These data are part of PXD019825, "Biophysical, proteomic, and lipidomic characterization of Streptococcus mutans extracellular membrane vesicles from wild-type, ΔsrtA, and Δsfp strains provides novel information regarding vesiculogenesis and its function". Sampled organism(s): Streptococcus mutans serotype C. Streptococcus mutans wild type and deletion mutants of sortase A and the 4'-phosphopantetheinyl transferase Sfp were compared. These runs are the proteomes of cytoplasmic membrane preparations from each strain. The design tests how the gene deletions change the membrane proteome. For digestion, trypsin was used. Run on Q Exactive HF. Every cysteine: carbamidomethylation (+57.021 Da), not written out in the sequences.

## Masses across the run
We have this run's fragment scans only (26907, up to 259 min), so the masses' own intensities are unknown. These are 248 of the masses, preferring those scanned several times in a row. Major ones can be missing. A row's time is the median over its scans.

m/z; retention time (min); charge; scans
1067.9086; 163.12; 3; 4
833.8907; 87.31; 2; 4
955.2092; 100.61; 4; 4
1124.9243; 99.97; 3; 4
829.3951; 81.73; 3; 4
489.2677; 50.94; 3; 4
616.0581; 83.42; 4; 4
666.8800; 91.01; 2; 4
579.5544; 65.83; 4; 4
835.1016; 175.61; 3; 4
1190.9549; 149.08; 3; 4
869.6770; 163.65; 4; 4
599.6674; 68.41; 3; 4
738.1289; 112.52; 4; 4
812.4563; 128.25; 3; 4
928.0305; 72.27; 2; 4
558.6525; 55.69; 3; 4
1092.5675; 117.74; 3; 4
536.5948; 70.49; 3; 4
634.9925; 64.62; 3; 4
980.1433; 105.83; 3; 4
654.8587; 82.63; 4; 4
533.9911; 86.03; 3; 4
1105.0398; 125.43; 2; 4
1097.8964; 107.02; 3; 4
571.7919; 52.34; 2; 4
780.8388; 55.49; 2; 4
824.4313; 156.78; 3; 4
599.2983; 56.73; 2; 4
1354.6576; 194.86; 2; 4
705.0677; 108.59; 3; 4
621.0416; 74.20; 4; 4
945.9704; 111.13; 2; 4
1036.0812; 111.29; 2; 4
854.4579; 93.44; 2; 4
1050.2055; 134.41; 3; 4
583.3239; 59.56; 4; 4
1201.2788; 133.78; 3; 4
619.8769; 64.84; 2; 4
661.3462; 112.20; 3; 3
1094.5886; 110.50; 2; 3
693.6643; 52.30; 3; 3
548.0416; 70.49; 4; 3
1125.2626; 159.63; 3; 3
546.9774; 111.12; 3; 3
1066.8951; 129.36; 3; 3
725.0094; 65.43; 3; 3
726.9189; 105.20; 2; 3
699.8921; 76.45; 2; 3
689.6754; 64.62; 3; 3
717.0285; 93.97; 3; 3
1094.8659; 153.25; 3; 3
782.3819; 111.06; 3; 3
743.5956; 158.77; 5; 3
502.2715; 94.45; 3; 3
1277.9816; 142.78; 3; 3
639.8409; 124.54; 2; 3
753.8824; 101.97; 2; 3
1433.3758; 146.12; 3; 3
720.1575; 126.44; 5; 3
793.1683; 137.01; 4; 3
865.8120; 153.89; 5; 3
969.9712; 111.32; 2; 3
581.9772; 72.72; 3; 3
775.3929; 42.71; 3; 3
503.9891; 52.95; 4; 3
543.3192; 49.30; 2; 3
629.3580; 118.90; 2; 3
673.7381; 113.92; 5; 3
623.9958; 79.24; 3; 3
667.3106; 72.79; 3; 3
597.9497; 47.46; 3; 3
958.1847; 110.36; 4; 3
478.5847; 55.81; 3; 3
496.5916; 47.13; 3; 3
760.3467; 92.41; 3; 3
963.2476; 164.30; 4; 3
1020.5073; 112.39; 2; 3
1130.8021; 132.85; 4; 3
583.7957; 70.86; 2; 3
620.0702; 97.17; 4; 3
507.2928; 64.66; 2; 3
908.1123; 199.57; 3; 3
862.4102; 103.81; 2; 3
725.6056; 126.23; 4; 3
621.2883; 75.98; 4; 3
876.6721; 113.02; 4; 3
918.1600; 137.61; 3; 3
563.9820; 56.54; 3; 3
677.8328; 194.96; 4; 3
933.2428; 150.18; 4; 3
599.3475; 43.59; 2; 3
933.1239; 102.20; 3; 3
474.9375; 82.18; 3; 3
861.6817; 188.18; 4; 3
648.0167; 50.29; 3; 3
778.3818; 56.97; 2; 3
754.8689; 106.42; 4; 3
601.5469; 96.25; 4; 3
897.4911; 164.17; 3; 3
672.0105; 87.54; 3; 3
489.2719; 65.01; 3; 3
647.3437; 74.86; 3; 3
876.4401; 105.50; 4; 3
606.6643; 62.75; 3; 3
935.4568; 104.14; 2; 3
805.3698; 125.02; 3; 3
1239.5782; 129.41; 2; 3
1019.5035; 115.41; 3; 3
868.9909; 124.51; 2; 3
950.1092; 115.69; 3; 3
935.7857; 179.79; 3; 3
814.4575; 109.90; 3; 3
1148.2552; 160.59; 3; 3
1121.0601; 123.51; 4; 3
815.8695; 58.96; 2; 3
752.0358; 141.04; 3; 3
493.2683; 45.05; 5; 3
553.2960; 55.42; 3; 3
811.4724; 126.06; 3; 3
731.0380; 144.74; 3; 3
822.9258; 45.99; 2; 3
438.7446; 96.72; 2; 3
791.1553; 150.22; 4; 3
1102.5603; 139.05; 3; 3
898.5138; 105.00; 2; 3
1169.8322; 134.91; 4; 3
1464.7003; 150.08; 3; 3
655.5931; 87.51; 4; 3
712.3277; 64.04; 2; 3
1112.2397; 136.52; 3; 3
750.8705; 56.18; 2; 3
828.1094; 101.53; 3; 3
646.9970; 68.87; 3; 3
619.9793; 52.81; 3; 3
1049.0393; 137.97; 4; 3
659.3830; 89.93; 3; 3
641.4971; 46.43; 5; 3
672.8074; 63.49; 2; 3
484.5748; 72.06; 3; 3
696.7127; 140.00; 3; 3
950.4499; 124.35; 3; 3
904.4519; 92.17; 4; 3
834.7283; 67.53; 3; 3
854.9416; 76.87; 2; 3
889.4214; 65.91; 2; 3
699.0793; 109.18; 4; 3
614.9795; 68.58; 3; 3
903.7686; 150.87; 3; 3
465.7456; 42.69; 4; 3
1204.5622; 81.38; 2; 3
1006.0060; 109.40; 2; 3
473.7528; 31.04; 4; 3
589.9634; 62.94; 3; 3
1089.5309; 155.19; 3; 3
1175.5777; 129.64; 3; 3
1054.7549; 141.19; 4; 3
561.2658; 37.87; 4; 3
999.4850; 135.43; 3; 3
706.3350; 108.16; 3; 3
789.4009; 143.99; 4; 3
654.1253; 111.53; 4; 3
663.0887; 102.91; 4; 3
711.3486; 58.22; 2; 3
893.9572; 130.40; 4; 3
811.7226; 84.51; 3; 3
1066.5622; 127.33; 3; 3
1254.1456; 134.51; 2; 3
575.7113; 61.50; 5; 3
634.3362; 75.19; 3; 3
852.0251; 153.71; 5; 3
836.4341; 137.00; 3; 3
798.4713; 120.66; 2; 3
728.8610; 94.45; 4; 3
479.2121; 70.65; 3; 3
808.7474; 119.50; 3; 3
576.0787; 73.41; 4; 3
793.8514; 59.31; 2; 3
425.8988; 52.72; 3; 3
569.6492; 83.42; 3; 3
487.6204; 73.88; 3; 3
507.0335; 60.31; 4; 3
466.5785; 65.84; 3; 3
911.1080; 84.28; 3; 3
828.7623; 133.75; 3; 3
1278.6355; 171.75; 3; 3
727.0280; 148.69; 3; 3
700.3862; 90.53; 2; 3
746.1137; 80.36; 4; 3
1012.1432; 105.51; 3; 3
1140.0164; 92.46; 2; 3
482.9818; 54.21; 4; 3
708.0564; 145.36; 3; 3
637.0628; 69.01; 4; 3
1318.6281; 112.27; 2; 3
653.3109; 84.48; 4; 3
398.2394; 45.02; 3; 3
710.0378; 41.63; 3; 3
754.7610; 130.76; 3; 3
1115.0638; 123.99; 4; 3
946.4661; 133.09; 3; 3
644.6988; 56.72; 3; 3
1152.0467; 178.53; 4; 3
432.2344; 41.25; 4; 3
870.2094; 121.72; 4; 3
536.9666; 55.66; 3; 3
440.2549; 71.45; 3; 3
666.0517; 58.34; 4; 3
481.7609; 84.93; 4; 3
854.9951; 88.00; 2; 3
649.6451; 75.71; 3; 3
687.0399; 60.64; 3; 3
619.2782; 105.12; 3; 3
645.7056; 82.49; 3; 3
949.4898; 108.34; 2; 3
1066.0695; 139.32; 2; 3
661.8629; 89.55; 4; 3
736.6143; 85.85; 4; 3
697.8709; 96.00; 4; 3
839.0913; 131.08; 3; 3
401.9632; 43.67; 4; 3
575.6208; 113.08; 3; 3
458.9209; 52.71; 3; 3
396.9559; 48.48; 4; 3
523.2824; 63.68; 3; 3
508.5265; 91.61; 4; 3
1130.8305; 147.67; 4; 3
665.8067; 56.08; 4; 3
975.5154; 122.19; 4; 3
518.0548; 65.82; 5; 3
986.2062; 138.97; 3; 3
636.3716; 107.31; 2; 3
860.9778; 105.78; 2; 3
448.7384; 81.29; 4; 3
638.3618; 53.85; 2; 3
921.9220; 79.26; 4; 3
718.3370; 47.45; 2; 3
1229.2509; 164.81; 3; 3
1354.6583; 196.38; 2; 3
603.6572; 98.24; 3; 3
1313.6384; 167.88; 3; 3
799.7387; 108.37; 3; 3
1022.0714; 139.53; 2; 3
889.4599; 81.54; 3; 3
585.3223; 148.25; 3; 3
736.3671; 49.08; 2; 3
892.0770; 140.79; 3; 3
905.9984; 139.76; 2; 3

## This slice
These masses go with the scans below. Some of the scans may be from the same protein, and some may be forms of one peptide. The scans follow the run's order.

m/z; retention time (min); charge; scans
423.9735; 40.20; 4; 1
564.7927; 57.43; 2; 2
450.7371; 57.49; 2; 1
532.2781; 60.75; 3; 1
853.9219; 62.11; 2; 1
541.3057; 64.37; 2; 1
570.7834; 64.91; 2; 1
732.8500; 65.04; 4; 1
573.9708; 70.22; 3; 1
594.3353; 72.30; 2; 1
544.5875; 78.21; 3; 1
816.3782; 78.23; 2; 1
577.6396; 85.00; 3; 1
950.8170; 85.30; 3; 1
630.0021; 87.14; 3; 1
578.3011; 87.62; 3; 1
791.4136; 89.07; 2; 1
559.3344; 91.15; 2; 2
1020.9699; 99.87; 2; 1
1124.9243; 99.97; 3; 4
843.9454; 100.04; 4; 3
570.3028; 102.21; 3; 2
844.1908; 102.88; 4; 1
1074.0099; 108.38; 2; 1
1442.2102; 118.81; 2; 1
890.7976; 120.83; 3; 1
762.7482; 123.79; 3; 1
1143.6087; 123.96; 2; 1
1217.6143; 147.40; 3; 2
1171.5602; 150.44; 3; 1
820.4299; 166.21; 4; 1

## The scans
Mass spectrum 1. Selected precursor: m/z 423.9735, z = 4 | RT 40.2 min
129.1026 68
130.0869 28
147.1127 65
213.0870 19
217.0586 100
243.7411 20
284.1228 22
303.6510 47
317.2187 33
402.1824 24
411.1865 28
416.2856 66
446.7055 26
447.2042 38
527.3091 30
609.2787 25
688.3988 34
Marked peaks: y1 147.1127; y3 317.2187; y4 416.2856; y7 688.3988; b5 609.2787; b7^2+ 411.1865; b8^2+ 446.7055; y1-H2O 129.1026; y1-NH3 130.0869; y5-NH3 527.3091; b7-H2O^2+ 402.1824; int PD 213.0870; int PDA 284.1228
Peptide: HMKPDPDALGSQVGLK - 90%
From: Probable bifunctional oligoribonuclease and PAP phosphatase NrnA (nrnA, Q8DTN6)

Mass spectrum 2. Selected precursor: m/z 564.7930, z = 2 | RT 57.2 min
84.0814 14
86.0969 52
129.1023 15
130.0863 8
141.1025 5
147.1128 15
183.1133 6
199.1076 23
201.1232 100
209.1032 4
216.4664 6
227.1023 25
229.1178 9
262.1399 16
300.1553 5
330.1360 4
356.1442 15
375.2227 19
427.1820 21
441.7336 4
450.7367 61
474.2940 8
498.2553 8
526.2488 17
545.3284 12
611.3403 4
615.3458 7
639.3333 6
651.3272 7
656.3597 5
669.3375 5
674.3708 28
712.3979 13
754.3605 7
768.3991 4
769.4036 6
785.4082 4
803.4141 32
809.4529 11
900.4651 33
Marked peaks: y1 147.1128; y2 262.1399; y3 375.2227; y4 474.2940; y5 545.3284; y6 674.3708; y7 803.4141; y8 900.4651; y8^2+ 450.7367; b2 229.1178; b7 754.3605; y1-H2O 129.1023; y1-NH3 130.0863; y6-H2O 656.3597; y7-H2O 785.4082; y8-H2O^2+ 441.7336; a2 201.1232; int PE-CO 199.1076; int PE 227.1023; int EAV 300.1553; int PEE 356.1442; int PEEA 427.1820; int PEEAV 526.2488; int PEEAVL 639.3333; K-NH3 immonium 84.0814; L/I immonium 86.0969
Peptide: DLPEEAVLDK - 99%
From: ATP synthase subunit alpha (atpA, P95787)
Probably co-isolated: AHPYSIVIPPPNVTGK (3+), giving b2 209.1032; y6 615.3458; b6 669.3375; y7 712.3979; b7 768.3991; y8 809.4529

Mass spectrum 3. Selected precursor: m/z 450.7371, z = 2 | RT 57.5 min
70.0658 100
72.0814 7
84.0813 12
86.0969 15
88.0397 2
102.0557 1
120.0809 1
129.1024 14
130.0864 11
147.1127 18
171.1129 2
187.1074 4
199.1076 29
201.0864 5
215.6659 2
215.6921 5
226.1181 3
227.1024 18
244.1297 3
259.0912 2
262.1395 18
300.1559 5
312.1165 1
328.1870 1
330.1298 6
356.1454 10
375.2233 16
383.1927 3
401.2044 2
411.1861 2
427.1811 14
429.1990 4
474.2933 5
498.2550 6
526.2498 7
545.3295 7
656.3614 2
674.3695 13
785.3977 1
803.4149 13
Compared with scan 2, this peptide measures about 228.11 Da lighter. Shared peaks include scan 2's y1, y2, y3, y4, y5, y6 and y7. Shifted by that mass: that scan's b7 to 526.2498 (b5 here).
Marked peaks: y1 147.1127; y2 262.1395; y3 375.2233; y4 474.2933; y5 545.3295; y6 674.3695; y7 803.4149; b2 227.1024; b3 356.1454; b4 427.1811; b5 526.2498; y1-H2O 129.1024; y1-NH3 130.0864; y2-H2O 244.1297; y6-H2O 656.3614; y7-H2O 785.3977; a2 199.1076; a5 498.2550; int AV 171.1129; int EA 201.0864; int EE 259.0912; int EAV 300.1559; int EEA-H2O 312.1165; int VLD 328.1870; int EEA 330.1298; int EEAV 429.1990; P immonium 70.0658; V immonium 72.0814; K-NH3 immonium 84.0813; L/I immonium 86.0969; D immonium 88.0397; E immonium 102.0557
Peptide: PEEAVLDK - 99%
From: ATP synthase subunit alpha (atpA, P95787)

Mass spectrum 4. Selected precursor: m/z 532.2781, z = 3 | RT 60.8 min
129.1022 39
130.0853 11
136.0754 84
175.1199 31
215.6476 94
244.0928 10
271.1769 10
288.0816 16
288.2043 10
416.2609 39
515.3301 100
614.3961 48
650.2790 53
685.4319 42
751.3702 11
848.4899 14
Marked peaks: y1 175.1199; y2 288.2043; y3 416.2609; y4 515.3301; y5 614.3961; y6 685.4319; y7 848.4899; b3 288.0816; b6 650.2790; y2-NH3 271.1769; Y immonium 136.0754
Peptide: DGDYKAPYAVVQLR - 99%
From: Methylenetetrahydrofolate--tRNA-(uracil-5-)-methyltransferase TrmFO (trmFO, P05428)

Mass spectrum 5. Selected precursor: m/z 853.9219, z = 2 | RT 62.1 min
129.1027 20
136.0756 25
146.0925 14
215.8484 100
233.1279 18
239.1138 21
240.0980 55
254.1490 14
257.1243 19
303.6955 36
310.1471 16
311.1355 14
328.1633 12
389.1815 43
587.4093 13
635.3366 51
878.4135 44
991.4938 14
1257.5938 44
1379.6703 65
Marked peaks: y5 635.3366; y7 878.4135; y8 991.4938; y11 1379.6703; b2 257.1243; b3 328.1633; y1-H2O 129.1027; b2-H2O 239.1138; b2-NH3 240.0980; b3-H2O 310.1471; b3-NH3 311.1355; int PYQ 389.1815; Y immonium 136.0756
Peptide: QQAPYQINEPDLYK - 90%
From: phosphoserine phosphatase (serB, Q8DTQ8)

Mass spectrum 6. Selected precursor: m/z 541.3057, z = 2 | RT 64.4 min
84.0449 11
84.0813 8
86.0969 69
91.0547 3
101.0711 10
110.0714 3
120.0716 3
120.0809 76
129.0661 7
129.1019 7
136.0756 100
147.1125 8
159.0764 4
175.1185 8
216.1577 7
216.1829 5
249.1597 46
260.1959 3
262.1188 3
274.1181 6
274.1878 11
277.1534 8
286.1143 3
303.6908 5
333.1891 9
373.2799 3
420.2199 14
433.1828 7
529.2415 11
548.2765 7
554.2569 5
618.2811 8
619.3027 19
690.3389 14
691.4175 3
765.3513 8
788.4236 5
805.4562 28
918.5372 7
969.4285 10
Marked peaks: y1 147.1125; y2 260.1959; y3 373.2799; y6 691.4175; y7 805.4562; y8 918.5372; b2 277.1534; y1-H2O 129.1019; y7-NH3 788.4236; a2 249.1597; int NF 262.1188; int NGN 286.1143; int NGNF 433.1828; K-NH3 immonium 84.0813; L/I immonium 86.0969; F immonium 120.0809; Y immonium 136.0756
Peptide: YLNGNFLIK - 99%
From: Probable bifunctional oligoribonuclease and PAP phosphatase NrnA (nrnA, Q8DTN6)

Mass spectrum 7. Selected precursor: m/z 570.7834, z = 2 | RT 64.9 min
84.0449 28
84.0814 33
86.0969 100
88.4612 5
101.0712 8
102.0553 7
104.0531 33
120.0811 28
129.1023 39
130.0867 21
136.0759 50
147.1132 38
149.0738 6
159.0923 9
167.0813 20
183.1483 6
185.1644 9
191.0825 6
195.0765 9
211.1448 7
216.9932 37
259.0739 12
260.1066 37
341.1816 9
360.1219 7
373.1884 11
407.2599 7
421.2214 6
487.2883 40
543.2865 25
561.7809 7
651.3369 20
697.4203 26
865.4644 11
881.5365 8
Marked peaks: y1 147.1132; y3 407.2599; y5 651.3369; y7 865.4644; y1-H2O 129.1023; y1-NH3 130.0867; b2-NH3 259.0739; b3-NH3 360.1219; a1 101.0712; p-H2O^2+ 561.7809; E-H2O immonium 84.0449; K-NH3 immonium 84.0814; L/I immonium 86.0969; E immonium 102.0553; M immonium 104.0531; F immonium 120.0811
Peptide: QM[+15.9949]TLDEFLK - 99%
From: Carbamoyl phosphate synthase small chain (carA, Q8DUP4)

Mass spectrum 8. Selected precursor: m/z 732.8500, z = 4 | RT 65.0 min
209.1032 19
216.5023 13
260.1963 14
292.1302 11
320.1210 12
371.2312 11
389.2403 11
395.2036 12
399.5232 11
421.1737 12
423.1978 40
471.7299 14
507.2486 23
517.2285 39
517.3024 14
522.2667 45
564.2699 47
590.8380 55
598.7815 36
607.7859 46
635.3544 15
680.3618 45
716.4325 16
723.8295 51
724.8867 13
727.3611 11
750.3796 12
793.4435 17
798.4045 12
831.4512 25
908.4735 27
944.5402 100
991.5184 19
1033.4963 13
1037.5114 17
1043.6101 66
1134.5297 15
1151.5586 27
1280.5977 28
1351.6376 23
Marked peaks: y2 260.1963; y3 389.2403; y4 517.3024; y5 680.3618; y6 793.4435; y7 908.4735; y8 1037.5114; y9 1151.5586; y10 1280.5977; y11 1351.6376; b2 209.1032; b6 517.2285; b8 727.3611; b9 798.4045; b11^2+ 471.7299; b12^2+ 507.2486; b13^2+ 564.2699; b14^2+ 607.7859; y3-H2O 371.2312; y9-NH3 1134.5297; b14-H2O^2+ 598.7815; b16-H2O^2+ 723.8295; int YQ 292.1302; int YQE 421.1737
Peptide: HAGGGHPLASGANSYSLAENEDIYQELK - 99%
From: Probable bifunctional oligoribonuclease and PAP phosphatase NrnA (nrnA, Q8DTN6)

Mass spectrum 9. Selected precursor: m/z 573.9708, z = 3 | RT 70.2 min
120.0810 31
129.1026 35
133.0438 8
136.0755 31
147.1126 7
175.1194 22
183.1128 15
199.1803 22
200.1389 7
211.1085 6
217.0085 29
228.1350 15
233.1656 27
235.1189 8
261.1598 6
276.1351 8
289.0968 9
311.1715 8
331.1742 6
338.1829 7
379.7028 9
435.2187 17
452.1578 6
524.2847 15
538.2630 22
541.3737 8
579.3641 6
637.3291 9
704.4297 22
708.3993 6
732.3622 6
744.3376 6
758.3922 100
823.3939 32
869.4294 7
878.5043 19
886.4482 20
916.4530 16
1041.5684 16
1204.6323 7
Marked peaks: y1 147.1126; b2 200.1389; b8 758.3922; b8^2+ 379.7028; y1-H2O 129.1026; y4-NH3 435.2187; b2-NH3 183.1128; F immonium 120.0810; Y immonium 136.0755
Peptide: KADVSVGTLYAYFASK - 60%
From: TetR/AcrR family transcriptional regulator (IGS65_008345, A0AAX1K1R3), if the peptide is right

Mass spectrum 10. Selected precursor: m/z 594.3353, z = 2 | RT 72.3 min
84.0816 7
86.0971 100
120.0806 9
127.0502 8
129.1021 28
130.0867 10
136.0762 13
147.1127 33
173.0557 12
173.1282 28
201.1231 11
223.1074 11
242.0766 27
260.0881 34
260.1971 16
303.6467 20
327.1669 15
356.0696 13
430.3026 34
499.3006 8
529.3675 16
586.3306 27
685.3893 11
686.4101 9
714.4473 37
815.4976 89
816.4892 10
Marked peaks: y1 147.1127; y2 260.1971; y4 430.3026; y5 529.3675; y7 714.4473; y8 815.4976; b2 173.0557; b3 260.0881; y1-H2O 129.1021; y1-NH3 130.0867; y10-H2O^2+ 499.3006; b3-H2O 242.0766; int SL-CO 173.1282; int SL 201.1231; K-NH3 immonium 84.0816; L/I immonium 86.0971
Peptide: GDSLTNAVGLLK - 99%
From: Methylenetetrahydrofolate--tRNA-(uracil-5-)-methyltransferase TrmFO (trmFO, P05428)

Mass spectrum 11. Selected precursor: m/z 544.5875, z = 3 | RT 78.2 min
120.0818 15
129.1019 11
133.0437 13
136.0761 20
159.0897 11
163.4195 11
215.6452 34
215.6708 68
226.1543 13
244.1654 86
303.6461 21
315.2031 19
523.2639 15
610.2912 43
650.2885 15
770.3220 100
Marked peaks: y4 523.2639; y5 610.2912; y6 770.3220; b6 650.2885; F immonium 120.0818; C(cam) immonium 133.0437
Peptide: TSNFAELVCSNSFR - 90%
From: Methylenetetrahydrofolate--tRNA-(uracil-5-)-methyltransferase TrmFO (trmFO, P05428)

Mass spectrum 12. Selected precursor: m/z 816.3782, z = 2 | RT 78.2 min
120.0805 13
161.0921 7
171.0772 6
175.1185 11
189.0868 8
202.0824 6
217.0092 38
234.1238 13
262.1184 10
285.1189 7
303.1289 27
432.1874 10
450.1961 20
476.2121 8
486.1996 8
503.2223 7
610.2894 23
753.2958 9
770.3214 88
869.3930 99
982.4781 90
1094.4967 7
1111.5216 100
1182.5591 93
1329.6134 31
Marked peaks: y1 175.1185; y5 610.2894; y6 770.3214; y7 869.3930; y8 982.4781; y9 1111.5216; y10 1182.5591; y11 1329.6134; b2 189.0868; b3 303.1289; b4 450.1961; y6-NH3 753.2958; y9-NH3 1094.4967; b2-H2O 171.0772; b3-H2O 285.1189; b4-H2O 432.1874; b5-H2O 503.2223; a2 161.0921; int SN 202.0824; int NF-CO 234.1238; int NF 262.1184; F immonium 120.0805
Peptide: TSNFAELVCSNSFR - 99%
From: Methylenetetrahydrofolate--tRNA-(uracil-5-)-methyltransferase TrmFO (trmFO, P05428)

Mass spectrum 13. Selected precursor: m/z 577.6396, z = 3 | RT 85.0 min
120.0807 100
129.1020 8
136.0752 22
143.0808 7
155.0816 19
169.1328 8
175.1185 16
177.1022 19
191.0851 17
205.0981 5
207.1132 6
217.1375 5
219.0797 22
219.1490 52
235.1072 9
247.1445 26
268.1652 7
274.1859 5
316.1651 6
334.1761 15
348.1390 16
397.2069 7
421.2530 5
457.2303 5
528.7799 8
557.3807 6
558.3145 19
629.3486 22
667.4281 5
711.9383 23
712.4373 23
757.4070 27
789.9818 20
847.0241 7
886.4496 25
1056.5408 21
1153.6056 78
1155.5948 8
Marked peaks: y1 175.1185; y2 274.1859; y3 421.2530; y4 558.3145; y5 629.3486; y6 757.4070; y7 886.4496; y9^2+ 528.7799; y10 1153.6056; b2 247.1445; b3 334.1761; b3-H2O 316.1651; a2 219.1490; int PG 155.0816; int SM-CO 191.0851; int FS-CO 207.1132; int SM 219.0797; int FS 235.1072; int IPG 268.1652; int PGLE 397.2069; F immonium 120.0807
Peptide: VFSMIPGLEQAHFVR - 99%
From: Methylenetetrahydrofolate--tRNA-(uracil-5-)-methyltransferase TrmFO (trmFO, P05428)

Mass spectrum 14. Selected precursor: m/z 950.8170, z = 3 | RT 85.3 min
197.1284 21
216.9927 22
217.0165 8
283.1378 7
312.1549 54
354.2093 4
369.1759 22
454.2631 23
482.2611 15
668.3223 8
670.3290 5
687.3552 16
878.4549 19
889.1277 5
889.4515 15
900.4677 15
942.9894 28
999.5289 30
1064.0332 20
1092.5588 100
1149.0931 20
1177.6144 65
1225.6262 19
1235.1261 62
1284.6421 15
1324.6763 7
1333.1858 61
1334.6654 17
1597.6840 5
Marked peaks: y6 687.3552; y9 900.4677; y12 1225.6262; y17^2+ 878.4549; y18^2+ 942.9894; y19^2+ 999.5289; y20^2+ 1064.0332; y21^2+ 1092.5588; y22^2+ 1149.0931; y23^2+ 1177.6144; y24^2+ 1235.1261; y25^2+ 1284.6421; y26^2+ 1333.1858; b3 283.1378; y6-NH3 670.3290; y26-NH3^2+ 1324.6763; int PV 197.1284; int PVD 312.1549; int PVDG 369.1759; int PVDGL 482.2611
Peptide: GQPVDGLGEIETTATRPVEAAAPGVMQR - 90%
From: ATP synthase subunit alpha (atpA, P95787)

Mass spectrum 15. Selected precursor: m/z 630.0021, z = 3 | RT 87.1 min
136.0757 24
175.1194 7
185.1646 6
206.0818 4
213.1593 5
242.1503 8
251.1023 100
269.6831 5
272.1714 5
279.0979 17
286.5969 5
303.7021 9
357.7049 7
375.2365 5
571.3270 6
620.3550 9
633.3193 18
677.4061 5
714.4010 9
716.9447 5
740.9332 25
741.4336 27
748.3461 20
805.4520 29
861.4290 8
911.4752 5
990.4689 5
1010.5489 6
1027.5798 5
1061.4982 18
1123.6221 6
Marked peaks: y1 175.1194; y2 272.1714; y6 714.4010; y6^2+ 357.7049; y9 1027.5798; y11^2+ 620.3550; y14^2+ 740.9332; y15^2+ 805.4520; b2 279.0979; b7 748.3461; b8 861.4290; y8-NH3 911.4752; y9-NH3 1010.5489; y10-NH3 1123.6221; a2 251.1023; int LV-CO 185.1646; int LV 213.1593; int GAL 242.1503; Y immonium 136.0757; y14^2+ isotope 741.4336
Peptide: DYEGALVIVVDTANRPR - 99%
From: Probable bifunctional oligoribonuclease and PAP phosphatase NrnA (nrnA, Q8DTN6)

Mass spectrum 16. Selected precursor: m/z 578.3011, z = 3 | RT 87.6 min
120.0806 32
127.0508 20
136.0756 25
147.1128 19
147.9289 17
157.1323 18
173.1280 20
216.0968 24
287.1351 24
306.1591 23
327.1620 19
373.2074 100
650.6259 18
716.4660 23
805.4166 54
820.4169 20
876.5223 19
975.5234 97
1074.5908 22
Compared with scan 10, this peptide measures about 545.23 Da heavier. Moved by the same mass: that scan's y2 to 805.4166 (y6 here), y4 to 975.5234 (y8 here), y5 to 1074.5908 (y9 here).
Marked peaks: y2 306.1591; y6 805.4166; y8 975.5234; y9 1074.5908; int TNA 287.1351
Peptide: GDSLTNAVGLLKEEMR - 90%
From: Methylenetetrahydrofolate--tRNA-(uracil-5-)-methyltransferase TrmFO (trmFO, P05428)

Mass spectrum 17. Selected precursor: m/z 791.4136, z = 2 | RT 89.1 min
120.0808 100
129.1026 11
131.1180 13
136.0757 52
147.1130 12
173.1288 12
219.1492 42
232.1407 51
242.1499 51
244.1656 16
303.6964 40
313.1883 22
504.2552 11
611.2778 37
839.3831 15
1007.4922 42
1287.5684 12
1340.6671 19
Marked peaks: y1 147.1130; y8 1007.4922; y8^2+ 504.2552; y11 1340.6671; b2 242.1499; b3 313.1883; y1-H2O 129.1026; F immonium 120.0808; Y immonium 136.0757
Peptide: LQAYVFENLEIDK - 90%
From: Probable bifunctional oligoribonuclease and PAP phosphatase NrnA (nrnA, Q8DTN6)

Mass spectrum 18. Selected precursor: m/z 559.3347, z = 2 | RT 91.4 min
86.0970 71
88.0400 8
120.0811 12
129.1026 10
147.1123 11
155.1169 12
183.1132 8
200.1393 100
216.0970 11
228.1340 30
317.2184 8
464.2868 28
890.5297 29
Marked peaks: y1 147.1123; y3 317.2184; y4 464.2868; y8 890.5297; b2 228.1340; y1-H2O 129.1026; a2 200.1393; L/I immonium 86.0970; D immonium 88.0400; F immonium 120.0811
Peptide: NIVLVDFGLK - 90%
From: Carbamoyl phosphate synthase small chain (carA, Q8DUP4)

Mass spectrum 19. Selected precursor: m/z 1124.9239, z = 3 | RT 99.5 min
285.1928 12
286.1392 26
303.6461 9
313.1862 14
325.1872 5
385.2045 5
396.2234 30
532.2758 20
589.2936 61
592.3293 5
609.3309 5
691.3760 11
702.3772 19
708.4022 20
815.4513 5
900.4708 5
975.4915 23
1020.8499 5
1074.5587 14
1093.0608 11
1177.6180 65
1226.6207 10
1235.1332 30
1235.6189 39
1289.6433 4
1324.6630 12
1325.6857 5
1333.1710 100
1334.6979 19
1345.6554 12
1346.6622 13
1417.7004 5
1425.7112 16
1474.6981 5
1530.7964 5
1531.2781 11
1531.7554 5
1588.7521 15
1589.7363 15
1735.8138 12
Relative to scan 14, this peptide measures about 522.32 Da heavier. Shared peaks include scan 14's y9, y23^2+, y24^2+ and y26^2+.
Marked peaks: y9 900.4708; y13^2+ 691.3760; y23^2+ 1177.6180; y24^2+ 1235.1332; y26^2+ 1333.1710; y28^2+ 1425.7112; y30^2+ 1530.7964; b3 313.1862; b7 708.4022; b21^2+ 1074.5587; y24-NH3^2+ 1226.6207; y26-NH3^2+ 1324.6630; b27-H2O^2+ 1334.6979; a3 285.1928; int DGL 286.1392; int NPL 325.1872; int VDGL 385.2045; int PLGQ 396.2234
Peptide: VVNPLGQPVDGLGEIETTATRPVEAAAPGVMQR - 90%
From: ATP synthase subunit alpha (atpA, P95787)

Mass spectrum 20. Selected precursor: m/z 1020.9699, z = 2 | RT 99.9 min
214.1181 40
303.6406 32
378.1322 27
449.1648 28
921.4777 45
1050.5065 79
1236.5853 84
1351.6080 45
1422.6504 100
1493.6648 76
Marked peaks: y8 921.4777; y9 1050.5065; y10 1236.5853; y11 1351.6080; y12 1422.6504; y13 1493.6648
Peptide: AVDDFAADWESTQGRPYI - 90%
From: Fructose-6-phosphate aldolase (IGS65_005455, A0AAX1JZT7)

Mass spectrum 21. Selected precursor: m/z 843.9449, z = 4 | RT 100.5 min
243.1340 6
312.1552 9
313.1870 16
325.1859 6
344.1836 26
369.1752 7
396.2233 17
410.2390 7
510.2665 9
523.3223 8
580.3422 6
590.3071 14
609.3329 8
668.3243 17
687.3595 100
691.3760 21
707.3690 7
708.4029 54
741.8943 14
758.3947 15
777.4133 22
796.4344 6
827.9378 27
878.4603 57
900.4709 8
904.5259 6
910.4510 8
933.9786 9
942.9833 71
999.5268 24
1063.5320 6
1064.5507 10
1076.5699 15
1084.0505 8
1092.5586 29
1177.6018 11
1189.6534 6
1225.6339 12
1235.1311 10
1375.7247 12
The same neutral mass as scan 19, at another charge. Shared peaks include that scan's b3, b7, y9, y13^2+, y23^2+ and y24^2+.
Marked peaks: y5 590.3071; y6 687.3595; y6^2+ 344.1836; y7 758.3947; y9 900.4709; y12 1225.6339; y13^2+ 691.3760; y14^2+ 741.8943; y15^2+ 777.4133; y16^2+ 827.9378; y17^2+ 878.4603; y18^2+ 942.9833; y19^2+ 999.5268; y21^2+ 1092.5586; y23^2+ 1177.6018; y24^2+ 1235.1311; b3 313.1870; b4 410.2390; b5 523.3223; b6 580.3422; b7 708.4029; b9 904.5259; b11 1076.5699; b12 1189.6534; b14 1375.7247; y18-H2O^2+ 933.9786; y21-NH3^2+ 1084.0505; int EI 243.1340; int PVD 312.1552; int NPL 325.1859; int PVDG 369.1752; int PLGQ 396.2233
Peptide: VVNPLGQPVDGLGEIETTATRPVEAAAPGVMQR - 99%
From: ATP synthase subunit alpha (atpA, P95787)

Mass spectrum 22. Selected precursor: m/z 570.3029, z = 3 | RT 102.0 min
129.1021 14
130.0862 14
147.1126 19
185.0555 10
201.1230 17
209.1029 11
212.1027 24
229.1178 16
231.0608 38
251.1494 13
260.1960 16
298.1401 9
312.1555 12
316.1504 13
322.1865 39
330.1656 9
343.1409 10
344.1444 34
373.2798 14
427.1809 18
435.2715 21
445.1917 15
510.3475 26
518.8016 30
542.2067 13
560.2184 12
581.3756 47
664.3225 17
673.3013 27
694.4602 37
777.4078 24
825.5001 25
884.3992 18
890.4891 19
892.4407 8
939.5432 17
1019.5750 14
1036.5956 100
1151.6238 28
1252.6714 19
Relative to scan 6, the neutral mass is about 627.29 Da heavier. Recurring here: scan 6's y1, y2 and y3.
Marked peaks: y1 147.1126; y2 260.1960; y3 373.2798; b2 229.1178; b3 344.1444; y1-H2O 129.1021; y1-NH3 130.0862; a2 201.1230; a3 316.1504
Peptide: IDDQRYLNGNFLIK - 90%
From: Probable bifunctional oligoribonuclease and PAP phosphatase NrnA (nrnA, Q8DTN6)

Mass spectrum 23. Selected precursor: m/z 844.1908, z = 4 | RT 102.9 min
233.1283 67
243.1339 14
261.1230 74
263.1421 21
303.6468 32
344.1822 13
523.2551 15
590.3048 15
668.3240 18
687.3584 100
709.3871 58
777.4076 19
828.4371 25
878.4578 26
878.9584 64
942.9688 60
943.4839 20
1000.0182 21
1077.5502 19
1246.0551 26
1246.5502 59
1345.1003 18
Marked peaks: y5 590.3048; y6 687.3584; y6^2+ 344.1822; y15^2+ 777.4076; y17^2+ 878.4578; y18^2+ 942.9688; b7 709.3871; b11 1077.5502
Peptide: VVN[+0.9840]PLGQPVDGLGEIETTATRPVEAAAPGVMQR - 25%; else VVNPLGQ[+0.9840]PVDGLGEIETTATRPVEAAAPGVMQR - 10%
The doubt is over which residue is modified.
From: ATP synthase subunit alpha (atpA, P95787), if the peptide is right

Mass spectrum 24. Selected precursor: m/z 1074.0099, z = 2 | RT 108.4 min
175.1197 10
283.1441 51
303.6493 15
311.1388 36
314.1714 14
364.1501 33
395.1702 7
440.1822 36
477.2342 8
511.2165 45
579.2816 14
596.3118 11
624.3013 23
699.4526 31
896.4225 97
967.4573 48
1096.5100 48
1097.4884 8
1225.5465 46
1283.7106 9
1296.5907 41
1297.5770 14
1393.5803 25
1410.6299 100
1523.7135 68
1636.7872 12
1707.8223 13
Marked peaks: y1 175.1197; y7 896.4225; y8 967.4573; y9 1096.5100; y10 1225.5465; y11 1296.5907; y12 1410.6299; y13 1523.7135; y14 1636.7872; y15 1707.8223; b2 311.1388; b3 440.1822; b4 511.2165; b5 624.3013; y12-NH3 1393.5803; a2 283.1441; int EAL 314.1714; int YEA 364.1501; int YEAL 477.2342
Peptide: FYEALINAEEAPFNSFER - 99%
From: Methylenetetrahydrofolate--tRNA-(uracil-5-)-methyltransferase TrmFO (trmFO, P05428)

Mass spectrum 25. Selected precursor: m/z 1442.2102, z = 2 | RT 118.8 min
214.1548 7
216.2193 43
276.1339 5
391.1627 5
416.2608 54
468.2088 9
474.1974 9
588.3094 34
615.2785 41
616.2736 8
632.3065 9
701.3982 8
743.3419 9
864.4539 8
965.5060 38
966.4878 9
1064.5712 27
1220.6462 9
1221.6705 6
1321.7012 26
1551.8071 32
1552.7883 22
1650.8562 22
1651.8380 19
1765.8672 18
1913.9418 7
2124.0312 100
Marked peaks: y4 416.2608; y6 588.3094; y7 701.3982; y8 864.4539; y9 965.5060; y10 1064.5712; y12 1220.6462; y13 1321.7012; y15 1551.8071; y16 1650.8562; y17 1765.8672; y20 2124.0312; b5 632.3065; b4-NH3 468.2088; b5-NH3 615.2785; b6-NH3 743.3419; a2 214.1548; int FQ 276.1339; int ENF 391.1627; int PNFD 474.1974
Peptide: QIENFQPNFDVTETGVVTYIGDGIAR - 99%
From: ATP synthase subunit alpha (atpA, P95787)

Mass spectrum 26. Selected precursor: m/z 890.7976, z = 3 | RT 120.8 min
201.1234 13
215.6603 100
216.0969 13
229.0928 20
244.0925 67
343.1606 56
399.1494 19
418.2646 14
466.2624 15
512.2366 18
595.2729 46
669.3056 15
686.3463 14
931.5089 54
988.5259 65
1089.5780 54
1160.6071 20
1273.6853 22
Marked peaks: y4 418.2646; y9 931.5089; y9^2+ 466.2624; y10 988.5259; y11 1089.5780; y12 1160.6071; y13 1273.6853; b2 244.0925; b3 343.1606; b6 686.3463; y2-NH3 201.1234; b6-NH3 669.3056; a2 216.0969; int PDDA 399.1494; int PDDAI 512.2366
Peptide: NEVTEIPDDAITVIATGPLTSDSLAK - 90%
From: Methylenetetrahydrofolate--tRNA-(uracil-5-)-methyltransferase TrmFO (trmFO, P05428)

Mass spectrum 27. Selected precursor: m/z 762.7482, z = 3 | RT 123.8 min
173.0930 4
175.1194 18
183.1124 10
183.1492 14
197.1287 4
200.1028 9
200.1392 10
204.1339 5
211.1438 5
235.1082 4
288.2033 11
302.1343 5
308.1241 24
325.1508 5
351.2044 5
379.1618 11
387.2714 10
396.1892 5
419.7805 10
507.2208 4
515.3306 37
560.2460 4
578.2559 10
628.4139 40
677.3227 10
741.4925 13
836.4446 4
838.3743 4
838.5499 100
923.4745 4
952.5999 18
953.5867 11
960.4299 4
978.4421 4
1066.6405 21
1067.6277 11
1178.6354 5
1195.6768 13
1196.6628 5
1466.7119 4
Marked peaks: y1 175.1194; y2 288.2033; y3 387.2714; y4 515.3306; y5 628.4139; y6 741.4925; y7 838.5499; y7^2+ 419.7805; y8 952.5999; y9 1066.6405; y10 1195.6768; b3 308.1241; b4 379.1618; b5 507.2208; b6 578.2559; b7 677.3227; b10 978.4421; b6-H2O 560.2460; b10-H2O 960.4299; int TA 173.0930; int PL-CO 183.1492; int AQ 200.1028; int PL 211.1438; int YA 235.1082; int TAE 302.1343
Peptide: SGYAQAVTAELENNPLIQVIR - 90%
From: Methylenetetrahydrofolate--tRNA-(uracil-5-)-methyltransferase TrmFO (trmFO, P05428)

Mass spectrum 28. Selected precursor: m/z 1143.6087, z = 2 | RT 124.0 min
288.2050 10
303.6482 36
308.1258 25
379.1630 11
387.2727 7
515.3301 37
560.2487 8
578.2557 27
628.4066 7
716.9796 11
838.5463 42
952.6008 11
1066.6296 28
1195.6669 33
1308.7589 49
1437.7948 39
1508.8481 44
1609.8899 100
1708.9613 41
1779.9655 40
The same neutral mass as scan 27, at another charge and at about the same time. Shared peaks include that scan's y2, y3, y4, y5, y7, y8, y9 and y10.
Marked peaks: y2 288.2050; y3 387.2727; y4 515.3301; y5 628.4066; y7 838.5463; y8 952.6008; y9 1066.6296; y10 1195.6669; y11 1308.7589; y12 1437.7948; y13 1508.8481; y14 1609.8899; y15 1708.9613; y16 1779.9655; b3 308.1258; b4 379.1630; b6 578.2557; b6-H2O 560.2487
Peptide: SGYAQAVTAELENNPLIQVIR - 99%
From: Methylenetetrahydrofolate--tRNA-(uracil-5-)-methyltransferase TrmFO (trmFO, P05428)

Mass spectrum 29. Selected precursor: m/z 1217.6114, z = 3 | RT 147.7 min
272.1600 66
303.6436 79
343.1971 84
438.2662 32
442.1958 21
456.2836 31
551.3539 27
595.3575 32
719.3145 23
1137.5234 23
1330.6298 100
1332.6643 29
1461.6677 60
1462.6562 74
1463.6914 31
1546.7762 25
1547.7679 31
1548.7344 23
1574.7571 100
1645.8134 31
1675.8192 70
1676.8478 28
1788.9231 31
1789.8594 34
Marked peaks: nothing assigned
Peptide: unassigned

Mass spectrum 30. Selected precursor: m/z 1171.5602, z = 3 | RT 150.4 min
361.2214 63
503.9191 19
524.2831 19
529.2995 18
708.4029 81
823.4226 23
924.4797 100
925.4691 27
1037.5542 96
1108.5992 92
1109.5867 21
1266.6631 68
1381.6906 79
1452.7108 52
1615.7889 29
Marked peaks: nothing assigned
Peptide: unidentified

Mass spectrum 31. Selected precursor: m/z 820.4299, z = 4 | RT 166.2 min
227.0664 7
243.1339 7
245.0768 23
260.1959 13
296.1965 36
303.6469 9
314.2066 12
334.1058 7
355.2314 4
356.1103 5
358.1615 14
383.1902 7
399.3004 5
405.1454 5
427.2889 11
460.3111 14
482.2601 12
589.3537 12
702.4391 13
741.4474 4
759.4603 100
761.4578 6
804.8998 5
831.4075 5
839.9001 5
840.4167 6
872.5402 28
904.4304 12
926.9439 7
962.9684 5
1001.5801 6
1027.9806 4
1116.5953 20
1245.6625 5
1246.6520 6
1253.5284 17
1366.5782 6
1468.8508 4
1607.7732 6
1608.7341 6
Marked peaks: y2 260.1959; y4 460.3111; y5 589.3537; y6 702.4391; y7 759.4603; y8 872.5402; y9 1001.5801; y10 1116.5953; y11 1245.6625; b3 314.2066; b4 427.2889; b14 1607.7732; b16^2+ 904.4304; y7-H2O 741.4474; b3-H2O 296.1965; b15-NH3^2+ 831.4075; int DE-H2O 227.0664; int EI 243.1339; int DE 245.0768; int LLQ 355.2314; int EDI 358.1615
Peptide: VTLLQNTDEDIHEVAEILEDEIGLETVLK - 90%
From: CRM domain-containing protein (SMU_1800c, Q8DSI5)

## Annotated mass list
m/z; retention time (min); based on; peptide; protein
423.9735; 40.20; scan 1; HMKPDPDALGSQVGLK; nrnA
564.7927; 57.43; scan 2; DLPEEAVLDK; atpA
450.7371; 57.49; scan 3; PEEAVLDK; atpA
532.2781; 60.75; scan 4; DGDYKAPYAVVQLR; trmFO
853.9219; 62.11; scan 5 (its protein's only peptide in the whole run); QQAPYQINEPDLYK; serB (rests on one peptide)
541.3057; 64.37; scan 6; YLNGNFLIK; nrnA
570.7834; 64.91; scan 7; QM[+15.9949]TLDEFLK; carA
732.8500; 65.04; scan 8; HAGGGHPLASGANSYSLAENEDIYQELK; nrnA
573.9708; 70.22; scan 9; KADVSVGTLYAYFASK (uncertain); TetR/AcrR family transcriptional regulator (A0AAX1K1R3), if the peptide is right
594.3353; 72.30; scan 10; GDSLTNAVGLLK; trmFO
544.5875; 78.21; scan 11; TSNFAELVCSNSFR; trmFO
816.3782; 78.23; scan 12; TSNFAELVCSNSFR; trmFO
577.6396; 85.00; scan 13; VFSMIPGLEQAHFVR; trmFO
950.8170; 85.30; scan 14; GQPVDGLGEIETTATRPVEAAAPGVMQR; atpA
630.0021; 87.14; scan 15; DYEGALVIVVDTANRPR; nrnA
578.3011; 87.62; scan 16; GDSLTNAVGLLKEEMR; trmFO
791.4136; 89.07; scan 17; LQAYVFENLEIDK; nrnA
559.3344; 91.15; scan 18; NIVLVDFGLK; carA
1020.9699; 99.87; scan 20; AVDDFAADWESTQGRPYI; Fructose-6-phosphate aldolase (A0AAX1JZT7)
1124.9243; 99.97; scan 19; VVNPLGQPVDGLGEIETTATRPVEAAAPGVMQR; atpA
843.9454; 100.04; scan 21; VVNPLGQPVDGLGEIETTATRPVEAAAPGVMQR; atpA
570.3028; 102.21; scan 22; IDDQRYLNGNFLIK; nrnA
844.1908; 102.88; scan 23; VVN[+0.9840]PLGQPVDGLGEIETTATRPVEAAAPGVMQR (only a guess); atpA, if the peptide is right
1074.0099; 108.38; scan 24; FYEALINAEEAPFNSFER; trmFO
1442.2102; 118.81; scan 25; QIENFQPNFDVTETGVVTYIGDGIAR; atpA
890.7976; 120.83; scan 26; NEVTEIPDDAITVIATGPLTSDSLAK; trmFO
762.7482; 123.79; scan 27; SGYAQAVTAELENNPLIQVIR; trmFO
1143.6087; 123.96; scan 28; SGYAQAVTAELENNPLIQVIR; trmFO
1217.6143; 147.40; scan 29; not assigned; -
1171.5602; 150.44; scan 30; not assigned; -
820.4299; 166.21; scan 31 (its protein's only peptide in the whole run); VTLLQNTDEDIHEVAEILEDEIGLETVLK; CRM domain-containing protein (Q8DSI5) (rests on one peptide)

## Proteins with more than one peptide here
- Scans 1, 6, 8, 15, 17 and 22: 6 peptides of Probable bifunctional oligoribonuclease and PAP phosphatase NrnA (nrnA, Q8DTN6). These scans cover residues 22-37, 72-102, 199-211 and 279-306 of its 310 residues.
- Scans 2, 3, 14, 19, 21 and 25: 5 peptides of ATP synthase subunit alpha (atpA, P95787). These scans cover residues 15-40, 107-139 and 480-489 of its 501 residues. Scan 23 may belong here too.
- Scans 4, 10, 11, 12, 13, 16, 24, 26, 27 and 28: 8 peptides of Methylenetetrahydrofolate--tRNA-(uracil-5-)-methyltransferase TrmFO (trmFO, P05428). These scans cover residues 45-74, 100-146, 203-220, 262-275 and 301-315 of its 444 residues.
- Scans 7 and 18: 2 peptides of Carbamoyl phosphate synthase small chain (carA, Q8DUP4). These scans cover residues 94-102 and 172-181 of its 362 residues.